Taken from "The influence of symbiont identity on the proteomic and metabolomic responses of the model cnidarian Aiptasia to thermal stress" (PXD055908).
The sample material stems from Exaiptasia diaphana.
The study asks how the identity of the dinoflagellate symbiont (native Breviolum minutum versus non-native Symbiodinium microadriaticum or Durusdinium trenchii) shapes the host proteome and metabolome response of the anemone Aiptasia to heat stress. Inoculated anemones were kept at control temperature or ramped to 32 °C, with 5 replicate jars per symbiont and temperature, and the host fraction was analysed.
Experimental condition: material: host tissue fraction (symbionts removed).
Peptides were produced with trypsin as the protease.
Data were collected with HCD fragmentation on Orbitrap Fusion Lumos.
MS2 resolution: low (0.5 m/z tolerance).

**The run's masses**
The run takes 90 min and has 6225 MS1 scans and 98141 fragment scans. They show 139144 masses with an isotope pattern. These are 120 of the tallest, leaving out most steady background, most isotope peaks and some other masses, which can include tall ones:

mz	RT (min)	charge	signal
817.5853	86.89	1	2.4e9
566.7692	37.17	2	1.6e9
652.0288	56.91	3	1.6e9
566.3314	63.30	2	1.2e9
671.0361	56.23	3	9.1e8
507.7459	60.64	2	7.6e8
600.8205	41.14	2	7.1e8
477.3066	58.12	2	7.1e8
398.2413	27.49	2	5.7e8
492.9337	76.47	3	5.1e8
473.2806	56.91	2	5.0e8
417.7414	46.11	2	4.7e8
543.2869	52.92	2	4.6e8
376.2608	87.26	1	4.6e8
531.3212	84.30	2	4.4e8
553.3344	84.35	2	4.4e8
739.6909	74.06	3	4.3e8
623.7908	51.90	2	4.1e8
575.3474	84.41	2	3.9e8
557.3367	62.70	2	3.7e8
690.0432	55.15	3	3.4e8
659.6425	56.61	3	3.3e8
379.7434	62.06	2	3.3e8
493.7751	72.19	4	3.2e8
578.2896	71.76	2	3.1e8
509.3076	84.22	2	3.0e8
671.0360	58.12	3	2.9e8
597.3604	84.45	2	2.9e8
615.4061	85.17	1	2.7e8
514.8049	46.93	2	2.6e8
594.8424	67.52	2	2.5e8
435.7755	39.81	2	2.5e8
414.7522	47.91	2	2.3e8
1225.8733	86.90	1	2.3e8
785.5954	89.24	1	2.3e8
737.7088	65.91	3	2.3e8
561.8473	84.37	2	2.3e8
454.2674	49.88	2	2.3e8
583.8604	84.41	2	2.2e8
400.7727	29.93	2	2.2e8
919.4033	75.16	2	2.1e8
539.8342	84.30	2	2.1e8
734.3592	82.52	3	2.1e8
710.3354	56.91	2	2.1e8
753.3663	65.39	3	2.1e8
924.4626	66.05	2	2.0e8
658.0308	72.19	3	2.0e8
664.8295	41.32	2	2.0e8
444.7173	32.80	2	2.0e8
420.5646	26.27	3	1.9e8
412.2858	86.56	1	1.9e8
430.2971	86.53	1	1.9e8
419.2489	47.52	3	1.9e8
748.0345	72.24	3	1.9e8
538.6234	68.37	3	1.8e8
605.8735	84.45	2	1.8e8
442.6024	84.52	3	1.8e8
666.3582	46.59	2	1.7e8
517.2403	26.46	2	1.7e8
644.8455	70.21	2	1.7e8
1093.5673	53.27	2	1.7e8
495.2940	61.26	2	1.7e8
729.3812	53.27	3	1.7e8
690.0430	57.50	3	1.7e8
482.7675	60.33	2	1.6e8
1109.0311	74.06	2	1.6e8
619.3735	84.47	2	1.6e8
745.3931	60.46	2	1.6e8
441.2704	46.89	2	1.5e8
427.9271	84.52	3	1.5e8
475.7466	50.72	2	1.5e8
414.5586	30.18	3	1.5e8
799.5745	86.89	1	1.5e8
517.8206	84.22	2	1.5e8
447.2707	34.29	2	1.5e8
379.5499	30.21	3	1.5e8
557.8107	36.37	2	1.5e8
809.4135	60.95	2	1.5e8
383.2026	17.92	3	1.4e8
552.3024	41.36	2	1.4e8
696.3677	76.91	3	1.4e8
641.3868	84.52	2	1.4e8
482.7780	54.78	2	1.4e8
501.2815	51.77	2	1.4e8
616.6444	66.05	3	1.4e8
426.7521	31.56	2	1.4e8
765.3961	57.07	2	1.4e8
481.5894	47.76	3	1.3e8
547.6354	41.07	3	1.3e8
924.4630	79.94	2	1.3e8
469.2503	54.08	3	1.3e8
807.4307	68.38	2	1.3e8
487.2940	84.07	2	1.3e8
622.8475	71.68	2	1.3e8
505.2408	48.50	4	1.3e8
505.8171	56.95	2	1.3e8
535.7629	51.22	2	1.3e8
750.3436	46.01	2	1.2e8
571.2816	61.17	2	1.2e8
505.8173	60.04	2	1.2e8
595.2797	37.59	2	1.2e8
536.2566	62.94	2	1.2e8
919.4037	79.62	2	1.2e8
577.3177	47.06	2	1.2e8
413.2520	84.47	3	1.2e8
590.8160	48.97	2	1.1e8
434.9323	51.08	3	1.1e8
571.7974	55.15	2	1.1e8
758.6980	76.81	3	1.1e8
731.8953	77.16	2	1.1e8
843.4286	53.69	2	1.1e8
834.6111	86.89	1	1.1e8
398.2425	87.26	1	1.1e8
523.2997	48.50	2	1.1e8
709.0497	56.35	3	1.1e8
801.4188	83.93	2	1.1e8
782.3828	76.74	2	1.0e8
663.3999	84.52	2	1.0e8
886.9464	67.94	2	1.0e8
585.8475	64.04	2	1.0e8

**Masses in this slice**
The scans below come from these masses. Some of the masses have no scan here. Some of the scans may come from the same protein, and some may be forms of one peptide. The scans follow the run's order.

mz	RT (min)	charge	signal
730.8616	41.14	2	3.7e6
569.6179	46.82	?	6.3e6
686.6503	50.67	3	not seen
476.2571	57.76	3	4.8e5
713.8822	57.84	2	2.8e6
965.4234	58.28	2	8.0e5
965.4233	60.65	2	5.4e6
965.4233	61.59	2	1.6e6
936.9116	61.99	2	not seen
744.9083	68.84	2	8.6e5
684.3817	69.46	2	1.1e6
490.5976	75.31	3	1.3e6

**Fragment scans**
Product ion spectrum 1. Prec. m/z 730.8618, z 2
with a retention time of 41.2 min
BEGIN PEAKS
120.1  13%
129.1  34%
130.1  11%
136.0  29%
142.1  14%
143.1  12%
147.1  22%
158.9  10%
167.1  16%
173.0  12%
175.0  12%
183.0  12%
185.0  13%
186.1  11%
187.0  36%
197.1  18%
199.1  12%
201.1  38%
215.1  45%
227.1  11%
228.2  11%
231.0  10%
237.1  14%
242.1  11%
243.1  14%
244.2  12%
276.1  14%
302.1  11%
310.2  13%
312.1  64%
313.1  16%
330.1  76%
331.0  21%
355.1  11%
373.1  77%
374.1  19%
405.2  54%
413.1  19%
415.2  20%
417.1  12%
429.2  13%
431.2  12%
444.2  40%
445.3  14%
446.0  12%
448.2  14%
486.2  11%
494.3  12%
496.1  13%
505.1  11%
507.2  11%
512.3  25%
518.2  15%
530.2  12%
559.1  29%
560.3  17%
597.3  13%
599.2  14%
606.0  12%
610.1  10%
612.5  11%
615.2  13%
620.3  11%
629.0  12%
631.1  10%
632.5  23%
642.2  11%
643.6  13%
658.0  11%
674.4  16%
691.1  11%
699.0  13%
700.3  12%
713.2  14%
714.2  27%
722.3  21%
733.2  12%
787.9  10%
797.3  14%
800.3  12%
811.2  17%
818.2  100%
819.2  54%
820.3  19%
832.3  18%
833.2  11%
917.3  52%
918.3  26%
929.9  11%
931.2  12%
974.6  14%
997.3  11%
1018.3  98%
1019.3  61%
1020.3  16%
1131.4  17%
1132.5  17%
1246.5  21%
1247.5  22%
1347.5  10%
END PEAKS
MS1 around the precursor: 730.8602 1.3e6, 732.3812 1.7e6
Fragment assignments: y1 +K = 147.1; y2 +E = 276.1; y3 +P = 373.1; y4 +A = 444.2; y5 +D = 559.1; y8 +SGD = 818.2; y9 +V = 917.3; y10 +T = 1018.3; y11 +I = 1131.4; y12 +D = 1246.5; y13 +T = 1347.5; b2 +IT = 215.1; b3 +D = 330.1; y1-18 = 129.1; y3-18 = 355.1; y7-18 = 713.2; y7-17 = 714.2; y8-18 = 800.3; b2-18 = 197.1; b3-18 = 312.1; a2 = 187.0; a3 = 302.1; a4 = 415.2; y13^2 or y6 = 674.4; y3 isotope = 374.1; y4 isotope = 445.3; y8 isotope = 819.2; y9 isotope = 918.3; y10 isotope = 1019.3
Plausible peptides: {"ITDITVSGDDAPEK": "secure, 99%"}

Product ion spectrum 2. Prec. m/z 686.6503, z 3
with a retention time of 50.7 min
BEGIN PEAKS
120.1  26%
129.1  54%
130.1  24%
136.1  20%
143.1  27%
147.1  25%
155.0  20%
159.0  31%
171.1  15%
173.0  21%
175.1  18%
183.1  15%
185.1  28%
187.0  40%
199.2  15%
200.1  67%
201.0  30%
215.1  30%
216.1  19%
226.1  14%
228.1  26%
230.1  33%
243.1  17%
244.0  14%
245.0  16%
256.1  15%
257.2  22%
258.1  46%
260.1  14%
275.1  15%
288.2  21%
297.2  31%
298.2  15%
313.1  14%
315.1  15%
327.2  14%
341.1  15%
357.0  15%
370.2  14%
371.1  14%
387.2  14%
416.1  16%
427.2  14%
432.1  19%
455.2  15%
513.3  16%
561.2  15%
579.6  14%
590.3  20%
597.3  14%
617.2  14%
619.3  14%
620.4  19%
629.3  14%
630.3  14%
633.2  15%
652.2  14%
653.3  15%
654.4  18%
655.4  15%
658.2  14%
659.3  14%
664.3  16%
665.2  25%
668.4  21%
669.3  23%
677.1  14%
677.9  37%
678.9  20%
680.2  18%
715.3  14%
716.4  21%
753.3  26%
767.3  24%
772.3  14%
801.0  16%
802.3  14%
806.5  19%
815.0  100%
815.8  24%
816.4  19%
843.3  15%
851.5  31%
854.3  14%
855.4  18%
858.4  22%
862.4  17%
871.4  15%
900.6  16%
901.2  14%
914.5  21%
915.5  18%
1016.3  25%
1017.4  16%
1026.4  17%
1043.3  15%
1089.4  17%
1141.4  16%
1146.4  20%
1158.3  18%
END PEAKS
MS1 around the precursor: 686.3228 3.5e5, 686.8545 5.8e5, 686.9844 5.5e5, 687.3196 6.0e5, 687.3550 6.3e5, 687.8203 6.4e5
Fragment assignments: y1 +K = 147.1; y2 +K = 275.1; y5 +SEV = 590.3; y6 +Y = 753.3; y8 +SW = 1026.4; y9 +D = 1141.4; y13^2 = 772.3; y14^2 +G = 801.0; y15^2 +T = 851.5; y16^2 +V = 901.2; b2 +[Carbamidomethyl]-AE = 258.1; b3 +V = 357.0; b8 = 816.4; b12^2 = 653.3; y2-18 = 257.2; a2 = 230.1; b1 or y1-18 = 129.1; immonium Y = 136.1; immonium W = 159.0
Plausible peptides: {"[Carbamidomethyl]-AEVTGDDATDSWYSEVKK": "favoured, 80%", "AE[Carbamidomethyl]VTGDDATDSWYSEVKK": "outside chance, 5%"}

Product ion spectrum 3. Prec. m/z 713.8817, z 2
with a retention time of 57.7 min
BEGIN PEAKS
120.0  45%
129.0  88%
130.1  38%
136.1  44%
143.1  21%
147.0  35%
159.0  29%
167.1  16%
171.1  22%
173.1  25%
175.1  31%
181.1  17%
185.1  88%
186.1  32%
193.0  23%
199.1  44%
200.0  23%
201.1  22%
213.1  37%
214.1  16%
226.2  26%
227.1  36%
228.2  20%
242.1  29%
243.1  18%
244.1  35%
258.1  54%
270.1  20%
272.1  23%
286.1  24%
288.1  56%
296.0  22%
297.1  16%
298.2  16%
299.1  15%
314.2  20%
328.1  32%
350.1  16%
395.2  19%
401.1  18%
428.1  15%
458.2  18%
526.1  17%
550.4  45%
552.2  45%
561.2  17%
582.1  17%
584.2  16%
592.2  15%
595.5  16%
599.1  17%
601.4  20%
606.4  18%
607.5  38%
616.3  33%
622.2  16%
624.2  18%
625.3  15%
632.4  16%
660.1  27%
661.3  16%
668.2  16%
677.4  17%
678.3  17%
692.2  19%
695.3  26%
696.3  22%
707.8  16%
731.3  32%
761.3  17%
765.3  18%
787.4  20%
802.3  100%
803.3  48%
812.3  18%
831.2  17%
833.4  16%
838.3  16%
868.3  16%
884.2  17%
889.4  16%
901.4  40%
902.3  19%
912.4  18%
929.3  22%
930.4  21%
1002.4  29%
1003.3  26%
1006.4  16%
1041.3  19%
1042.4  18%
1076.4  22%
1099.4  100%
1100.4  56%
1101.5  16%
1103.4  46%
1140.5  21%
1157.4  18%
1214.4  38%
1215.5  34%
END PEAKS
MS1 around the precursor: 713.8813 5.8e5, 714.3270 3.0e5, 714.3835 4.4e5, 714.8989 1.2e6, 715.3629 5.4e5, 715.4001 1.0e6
Fragment assignments: y1 +R = 175.1; y2 +L = 288.1; y5 +NVD = 616.3; y6 +D = 731.3; y7 +A = 802.3; y8 +V = 901.4; y9 +T = 1002.4; y10 +P = 1099.4; y10^2 = 550.4; y11 +D = 1214.4; b2 +VI = 213.1; b3 +D = 328.1; b5 +PT = 526.1; y2-18 = 270.1; b10-18 = 1006.4; a2 = 185.1; y7 isotope = 803.3; y8 isotope = 902.3; y10 isotope = 1100.4; y11 isotope = 1215.5
Plausible peptides: {"VIDPTVADNVDLR": "secure, 99%"}

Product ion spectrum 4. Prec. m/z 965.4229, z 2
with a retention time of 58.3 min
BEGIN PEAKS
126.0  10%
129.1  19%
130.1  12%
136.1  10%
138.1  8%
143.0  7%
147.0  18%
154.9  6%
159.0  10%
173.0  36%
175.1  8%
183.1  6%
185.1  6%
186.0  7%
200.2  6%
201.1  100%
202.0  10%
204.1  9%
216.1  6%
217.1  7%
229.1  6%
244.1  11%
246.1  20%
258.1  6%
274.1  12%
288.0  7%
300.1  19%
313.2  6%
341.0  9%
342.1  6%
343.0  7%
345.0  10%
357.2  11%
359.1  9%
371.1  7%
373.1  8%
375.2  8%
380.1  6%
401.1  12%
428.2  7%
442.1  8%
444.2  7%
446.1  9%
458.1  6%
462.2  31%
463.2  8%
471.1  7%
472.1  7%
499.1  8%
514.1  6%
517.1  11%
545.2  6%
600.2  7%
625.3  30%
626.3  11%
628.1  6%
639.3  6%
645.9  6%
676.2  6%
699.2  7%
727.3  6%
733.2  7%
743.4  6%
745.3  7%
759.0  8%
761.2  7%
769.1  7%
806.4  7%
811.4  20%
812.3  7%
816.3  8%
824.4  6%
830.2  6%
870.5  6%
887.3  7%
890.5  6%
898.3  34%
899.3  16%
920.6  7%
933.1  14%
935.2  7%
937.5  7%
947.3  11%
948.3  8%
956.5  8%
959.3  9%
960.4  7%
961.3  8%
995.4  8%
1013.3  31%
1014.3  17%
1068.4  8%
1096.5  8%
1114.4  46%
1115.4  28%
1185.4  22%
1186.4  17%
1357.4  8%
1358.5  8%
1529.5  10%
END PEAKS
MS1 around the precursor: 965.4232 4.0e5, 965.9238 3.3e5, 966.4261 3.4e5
Fragment assignments: y1 +K = 147.0; y2 +V = 246.1; y3 +E = 375.2; y4 +S = 462.2; y5 +Y = 625.3; y6 +W = 811.4; y7 +S = 898.3; y8 +D = 1013.3; y9 +T = 1114.4; y10 +A = 1185.4; y11 +D[Carbamidomethyl] = 1357.4; y13 +GD = 1529.5; b2 +AE = 201.1; b3 +V = 300.1; b4 +T = 401.1; b5 +G = 458.1; b7 +DD[Carbamidomethyl] = 745.3; b8 +A = 816.3; y1-18 = 129.1; y2-17 = 229.1; y3-18 = 357.2; y4-18 = 444.2; y8-18 = 995.4; y9-18 = 1096.5; b2-18 = 183.1; b7-18 = 727.3; a2 = 173.0; a4 = 373.1; a6 = 545.2; p-18^2 = 956.5; immonium Y = 136.1; immonium W = 159.0; y4 isotope = 463.2; y5 isotope = 626.3; y6 isotope = 812.3; y9 isotope = 1115.4; y10 isotope = 1186.4; y11 isotope = 1358.5
Plausible peptides: {"AEVTGDD[Carbamidomethyl]ATDSWYSEVK": "favoured, 65%", "AEVTGD[Carbamidomethyl]DATDSWYSEVK": "outside chance, 25%"}

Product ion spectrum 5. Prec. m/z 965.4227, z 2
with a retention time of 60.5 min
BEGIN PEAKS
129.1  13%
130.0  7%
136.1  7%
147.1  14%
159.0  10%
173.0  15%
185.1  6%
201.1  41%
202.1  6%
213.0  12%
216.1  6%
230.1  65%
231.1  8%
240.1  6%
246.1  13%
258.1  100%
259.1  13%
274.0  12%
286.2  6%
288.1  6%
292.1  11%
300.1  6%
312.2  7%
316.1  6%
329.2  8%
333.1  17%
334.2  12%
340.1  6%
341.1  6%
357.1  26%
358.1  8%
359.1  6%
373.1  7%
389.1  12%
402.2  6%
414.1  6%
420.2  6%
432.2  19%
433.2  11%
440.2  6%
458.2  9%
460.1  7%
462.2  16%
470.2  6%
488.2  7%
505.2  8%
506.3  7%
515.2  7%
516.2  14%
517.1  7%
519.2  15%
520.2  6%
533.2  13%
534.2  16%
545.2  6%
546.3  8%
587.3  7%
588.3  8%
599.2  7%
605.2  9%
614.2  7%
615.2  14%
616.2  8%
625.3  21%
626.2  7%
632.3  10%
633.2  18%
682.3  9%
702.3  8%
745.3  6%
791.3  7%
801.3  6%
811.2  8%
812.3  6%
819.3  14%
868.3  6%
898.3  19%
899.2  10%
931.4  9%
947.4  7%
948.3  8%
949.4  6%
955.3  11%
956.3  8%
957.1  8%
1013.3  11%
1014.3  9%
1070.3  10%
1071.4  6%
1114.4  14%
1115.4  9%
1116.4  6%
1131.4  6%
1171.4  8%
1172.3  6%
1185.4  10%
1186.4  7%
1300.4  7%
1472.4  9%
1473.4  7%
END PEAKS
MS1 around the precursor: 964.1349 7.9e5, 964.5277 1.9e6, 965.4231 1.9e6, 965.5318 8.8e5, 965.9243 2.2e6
Fragment assignments: y1 +K = 147.1; y2 +V = 246.1; y4 +SE = 462.2; y5 +Y = 625.3; y6 +W = 811.2; y7 +S = 898.3; y8 +D = 1013.3; y9 +T = 1114.4; y10 +A = 1185.4; y13 +GDD = 1472.4; b2 +[Carbamidomethyl]-AE = 258.1; b3 +V = 357.1; b4 +T = 458.2; b5 +G = 515.2; b7 +DD = 745.3; b2-18 = 240.1; b3-17 = 340.1; b4-18 = 440.2; a2 = 230.1; a3 = 329.2; b1 or y1-18 = 129.1; immonium Y = 136.1; immonium W = 159.0; y5 isotope = 626.2; y7 isotope = 899.2; y8 isotope = 1014.3; y9 isotope = 1115.4; y10 isotope = 1186.4; y13 isotope = 1473.4
Plausible peptides: {"[Carbamidomethyl]-AEVTGDDATDSWYSEVK": "uncertain, 40%", "AE[Carbamidomethyl]VTGDDATDSWYSEVK": "outside chance, 10%", "AEVTGD[Carbamidomethyl]DATDSWYSEVK": "outside chance, 5%"}

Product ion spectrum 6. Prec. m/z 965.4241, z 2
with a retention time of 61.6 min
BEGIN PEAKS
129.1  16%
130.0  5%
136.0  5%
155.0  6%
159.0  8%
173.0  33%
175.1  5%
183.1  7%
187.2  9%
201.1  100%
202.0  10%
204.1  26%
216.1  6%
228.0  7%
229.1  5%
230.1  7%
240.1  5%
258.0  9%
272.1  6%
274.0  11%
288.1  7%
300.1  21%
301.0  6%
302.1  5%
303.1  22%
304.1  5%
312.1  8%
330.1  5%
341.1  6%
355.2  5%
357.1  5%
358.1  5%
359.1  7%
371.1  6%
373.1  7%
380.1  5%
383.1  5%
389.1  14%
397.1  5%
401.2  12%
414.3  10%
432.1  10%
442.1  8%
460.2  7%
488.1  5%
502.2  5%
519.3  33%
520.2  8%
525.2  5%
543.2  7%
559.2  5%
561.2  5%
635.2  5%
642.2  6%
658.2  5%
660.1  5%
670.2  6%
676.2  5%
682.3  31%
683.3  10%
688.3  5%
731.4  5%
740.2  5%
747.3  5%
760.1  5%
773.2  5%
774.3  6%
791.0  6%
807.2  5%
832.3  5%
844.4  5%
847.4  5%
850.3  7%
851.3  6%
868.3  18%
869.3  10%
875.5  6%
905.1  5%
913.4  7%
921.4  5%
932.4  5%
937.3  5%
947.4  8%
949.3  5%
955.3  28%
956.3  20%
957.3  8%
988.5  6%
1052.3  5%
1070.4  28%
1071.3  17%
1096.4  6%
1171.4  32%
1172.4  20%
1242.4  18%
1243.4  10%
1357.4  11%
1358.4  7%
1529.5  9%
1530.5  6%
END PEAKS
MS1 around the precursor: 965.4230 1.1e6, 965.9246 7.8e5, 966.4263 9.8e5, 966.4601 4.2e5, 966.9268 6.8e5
Fragment assignments: none made
Plausible peptides: unidentified

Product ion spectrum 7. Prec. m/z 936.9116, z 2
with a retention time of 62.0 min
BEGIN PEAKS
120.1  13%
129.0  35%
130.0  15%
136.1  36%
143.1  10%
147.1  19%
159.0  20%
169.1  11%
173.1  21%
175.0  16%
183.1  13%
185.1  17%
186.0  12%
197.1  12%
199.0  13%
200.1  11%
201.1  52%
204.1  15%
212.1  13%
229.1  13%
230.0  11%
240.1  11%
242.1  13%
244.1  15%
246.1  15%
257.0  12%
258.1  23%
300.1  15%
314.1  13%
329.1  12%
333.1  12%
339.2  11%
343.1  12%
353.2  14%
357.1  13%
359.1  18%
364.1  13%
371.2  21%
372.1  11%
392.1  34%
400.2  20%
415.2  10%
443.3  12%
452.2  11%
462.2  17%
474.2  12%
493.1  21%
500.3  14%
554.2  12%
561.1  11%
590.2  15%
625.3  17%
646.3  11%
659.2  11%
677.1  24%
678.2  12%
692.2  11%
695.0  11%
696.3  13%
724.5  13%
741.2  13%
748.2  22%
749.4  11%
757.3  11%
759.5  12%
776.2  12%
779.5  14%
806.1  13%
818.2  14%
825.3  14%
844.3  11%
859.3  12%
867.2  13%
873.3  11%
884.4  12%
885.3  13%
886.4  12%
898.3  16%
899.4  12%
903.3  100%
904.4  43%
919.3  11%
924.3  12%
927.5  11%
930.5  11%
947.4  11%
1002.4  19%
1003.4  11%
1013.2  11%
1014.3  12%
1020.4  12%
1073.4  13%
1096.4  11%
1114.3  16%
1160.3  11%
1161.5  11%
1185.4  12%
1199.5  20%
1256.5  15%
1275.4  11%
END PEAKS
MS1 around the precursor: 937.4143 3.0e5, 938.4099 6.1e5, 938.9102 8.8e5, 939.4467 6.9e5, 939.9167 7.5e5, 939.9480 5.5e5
Fragment assignments: y1 +K = 147.1; y2 +V = 246.1; y4 +SE = 462.2; y5 +Y = 625.3; y7 +SW = 898.3; y8 +D = 1013.2; y9 +T = 1114.3; y10 +A = 1185.4; b2 +AE = 201.1; b3 +V = 300.1; y1-18 = 129.0; y2-17 = 229.1; y3-18 = 357.1; y9-18 = 1096.4; b2-18 = 183.1; b8-18 = 741.2; a2 = 173.1; immonium Y = 136.1; immonium W = 159.0
Plausible peptides: {"AEVTGDDATDSWYSEVK": "secure, 99%"}

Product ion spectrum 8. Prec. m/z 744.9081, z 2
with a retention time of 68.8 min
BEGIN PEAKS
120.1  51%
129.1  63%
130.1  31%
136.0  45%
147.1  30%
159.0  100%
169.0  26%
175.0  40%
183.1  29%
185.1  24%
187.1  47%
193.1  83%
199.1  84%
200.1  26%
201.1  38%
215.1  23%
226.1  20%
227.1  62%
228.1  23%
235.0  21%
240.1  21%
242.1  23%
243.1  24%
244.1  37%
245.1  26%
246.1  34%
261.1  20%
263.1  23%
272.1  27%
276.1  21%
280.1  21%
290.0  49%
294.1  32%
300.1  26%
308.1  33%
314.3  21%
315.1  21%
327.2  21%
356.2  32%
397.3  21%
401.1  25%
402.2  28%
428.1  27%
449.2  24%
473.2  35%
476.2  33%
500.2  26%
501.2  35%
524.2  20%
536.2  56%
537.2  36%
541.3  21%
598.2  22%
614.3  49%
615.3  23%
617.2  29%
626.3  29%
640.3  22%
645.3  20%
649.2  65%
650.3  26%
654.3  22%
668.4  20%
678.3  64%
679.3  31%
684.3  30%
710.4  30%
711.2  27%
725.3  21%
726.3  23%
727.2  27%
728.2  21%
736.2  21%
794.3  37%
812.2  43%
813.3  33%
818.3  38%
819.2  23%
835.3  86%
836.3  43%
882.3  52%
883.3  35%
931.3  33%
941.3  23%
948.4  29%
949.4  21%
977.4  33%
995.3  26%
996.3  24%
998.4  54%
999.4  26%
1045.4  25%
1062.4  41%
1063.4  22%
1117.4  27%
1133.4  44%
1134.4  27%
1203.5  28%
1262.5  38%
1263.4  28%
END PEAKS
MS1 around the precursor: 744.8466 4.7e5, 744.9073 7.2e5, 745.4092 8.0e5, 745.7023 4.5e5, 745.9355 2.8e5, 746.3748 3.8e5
Fragment assignments: y1 +K = 147.1; y5 = 449.2; y6 +S = 536.2; y7 +L = 649.2; y8 +W = 835.3; y9 +L = 948.4; y10 +N = 1062.4; y11 +A = 1133.4; y12 +E = 1262.5; b2 +IL = 227.1; b3 +E = 356.2; b5 +AN = 541.3; b6 +L = 654.3; y10-17 = 1045.4; b5-17 = 524.2; a2 = 199.1; a6 = 626.3; immonium W = 159.0; y7 isotope = 650.3; y8 isotope = 836.3; y9 isotope = 949.4; y10 isotope = 1063.4; y11 isotope = 1134.4; y12 isotope = 1263.4
Plausible peptides: {"ILEANLWLSSGGTK": "secure, 99%"}

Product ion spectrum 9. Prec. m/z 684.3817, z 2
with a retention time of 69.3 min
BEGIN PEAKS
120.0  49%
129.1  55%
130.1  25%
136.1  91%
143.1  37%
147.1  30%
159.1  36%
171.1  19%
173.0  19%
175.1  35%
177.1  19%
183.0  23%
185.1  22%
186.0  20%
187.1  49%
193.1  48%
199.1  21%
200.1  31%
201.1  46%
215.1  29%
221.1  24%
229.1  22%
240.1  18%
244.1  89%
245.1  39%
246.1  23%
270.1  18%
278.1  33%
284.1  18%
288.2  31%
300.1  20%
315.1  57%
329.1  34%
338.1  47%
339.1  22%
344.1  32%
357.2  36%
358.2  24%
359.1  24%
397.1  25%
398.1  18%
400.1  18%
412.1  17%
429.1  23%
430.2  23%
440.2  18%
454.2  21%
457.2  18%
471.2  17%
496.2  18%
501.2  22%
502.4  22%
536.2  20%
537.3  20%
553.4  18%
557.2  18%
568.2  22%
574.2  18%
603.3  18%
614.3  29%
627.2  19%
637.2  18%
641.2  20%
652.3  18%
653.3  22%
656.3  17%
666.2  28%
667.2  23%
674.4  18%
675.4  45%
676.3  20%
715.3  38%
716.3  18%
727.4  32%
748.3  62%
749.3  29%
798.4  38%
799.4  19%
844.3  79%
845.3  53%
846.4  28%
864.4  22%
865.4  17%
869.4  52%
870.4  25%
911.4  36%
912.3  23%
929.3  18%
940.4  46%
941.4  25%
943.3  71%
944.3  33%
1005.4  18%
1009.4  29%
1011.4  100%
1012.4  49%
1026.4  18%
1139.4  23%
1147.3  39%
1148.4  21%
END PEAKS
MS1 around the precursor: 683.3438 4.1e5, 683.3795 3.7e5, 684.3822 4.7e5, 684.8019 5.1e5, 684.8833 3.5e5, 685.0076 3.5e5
Fragment assignments: y1 +K = 147.1; y3 +PA = 315.1; y5 +AD = 501.2; y6 +L = 614.3; y7 +I = 727.4; y8 +A = 798.4; y9 +A = 869.4; y10 +A = 940.4; y11 +A = 1011.4; b2 +DA = 187.1; b3 +G = 244.1; b4 +I = 357.2; b8 = 641.2; y1-18 = 129.1; y2-18 = 200.1; y4-18 = 412.1; a2 = 159.1; p-18^2 = 675.4; y8 isotope = 799.4; y9 isotope = 870.4; y10 isotope = 941.4; y11 isotope = 1012.4
Plausible peptides: {"DAGIAAAAILADPAK": "secure, 99%"}

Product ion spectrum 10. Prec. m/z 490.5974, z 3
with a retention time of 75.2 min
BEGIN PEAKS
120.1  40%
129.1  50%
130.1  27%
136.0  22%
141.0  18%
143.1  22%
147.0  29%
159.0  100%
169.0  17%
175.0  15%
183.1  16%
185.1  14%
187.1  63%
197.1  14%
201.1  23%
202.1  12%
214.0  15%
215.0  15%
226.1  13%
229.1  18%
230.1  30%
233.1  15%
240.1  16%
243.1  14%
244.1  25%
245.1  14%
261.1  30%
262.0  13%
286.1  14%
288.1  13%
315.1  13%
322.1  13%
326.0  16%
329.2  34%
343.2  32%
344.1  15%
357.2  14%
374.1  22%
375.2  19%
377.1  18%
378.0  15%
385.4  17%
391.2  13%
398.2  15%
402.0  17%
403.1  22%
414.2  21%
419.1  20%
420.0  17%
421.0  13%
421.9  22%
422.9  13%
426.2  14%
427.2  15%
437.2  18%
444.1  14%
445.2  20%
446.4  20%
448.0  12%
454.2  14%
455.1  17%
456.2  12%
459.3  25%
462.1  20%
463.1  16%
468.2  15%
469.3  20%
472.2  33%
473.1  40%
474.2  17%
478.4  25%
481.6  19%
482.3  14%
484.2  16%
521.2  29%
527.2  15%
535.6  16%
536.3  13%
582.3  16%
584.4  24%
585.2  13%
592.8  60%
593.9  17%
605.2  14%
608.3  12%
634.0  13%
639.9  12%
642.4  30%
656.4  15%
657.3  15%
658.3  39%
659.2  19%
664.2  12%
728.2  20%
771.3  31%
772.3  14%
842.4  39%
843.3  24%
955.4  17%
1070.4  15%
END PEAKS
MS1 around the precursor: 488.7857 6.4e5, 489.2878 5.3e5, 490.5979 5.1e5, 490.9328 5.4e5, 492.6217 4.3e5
Fragment assignments: y1 +K = 147.0; y2 +N = 261.1; y3 +L = 374.1; y4 +F = 521.2; y5 +H = 658.3; y6 +L = 771.3; y7 +A = 842.4; y7^2 = 421.9; y8 +L = 955.4; y8^2 = 478.4; y9 +D = 1070.4; y9^2 = 535.6; y10^2 +N = 592.8; y11^2 +V = 642.4; b2 +DA = 187.1; b3 +V = 286.1; b11^2 = 605.2; y1-18 = 129.1; y2-18 = 243.1; y2-17 = 244.1; b2-18 = 169.0; a2 = 159.0; immonium F = 120.1; y5 isotope = 659.2; y6 isotope = 772.3; y7 isotope = 843.3
Plausible peptides: {"DAVNDLALHFLNK": "secure, 99%"}

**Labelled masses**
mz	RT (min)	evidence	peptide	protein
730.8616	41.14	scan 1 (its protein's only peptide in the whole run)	ITDITVSGDDAPEK	Uncharacterized protein (A0A913X6W1) (rests on one peptide)
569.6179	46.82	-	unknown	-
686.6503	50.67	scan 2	[Carbamidomethyl]-AEVTGDDATDSWYSEVKK (site uncertain)	SCP domain-containing protein (A0A913YWY9)
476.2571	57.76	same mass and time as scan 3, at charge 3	VIDPTVADNVDLR	T-complex protein 1 subunit delta (A0A913XKL1)
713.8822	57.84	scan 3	VIDPTVADNVDLR	T-complex protein 1 subunit delta (A0A913XKL1)
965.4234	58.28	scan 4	AEVTGDD[Carbamidomethyl]ATDSWYSEVK (site uncertain)	SCP domain-containing protein (A0A913YWY9)
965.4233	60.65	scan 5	[Carbamidomethyl]-AEVTGDDATDSWYSEVK (only a guess)	SCP domain-containing protein (A0A913YWY9), if the peptide is right
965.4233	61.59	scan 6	unknown	-
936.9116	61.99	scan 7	AEVTGDDATDSWYSEVK	SCP domain-containing protein (A0A913YWY9)
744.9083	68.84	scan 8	ILEANLWLSSGGTK	JmjC domain-containing protein (A0A913XAJ8)
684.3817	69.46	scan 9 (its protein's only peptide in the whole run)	DAGIAAAAILADPAK	NmrA-like family domain-containing protein 1 (A0A913XKA7) (rests on one peptide)
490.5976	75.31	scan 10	DAVNDLALHFLNK	T-complex protein 1 subunit delta (A0A913XKL1)

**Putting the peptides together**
- Scans 2, 4 and 7: 2 peptides of SCP domain-containing protein (A0A913YWY9). These scans cover residues 136-153 of its 214 residues. Scan 5 may belong here too.
- Scans 3 and 10: 2 peptides of T-complex protein 1 subunit delta (A0A913XKL1). These scans cover residues 194-206 and 309-321 of its 541 residues.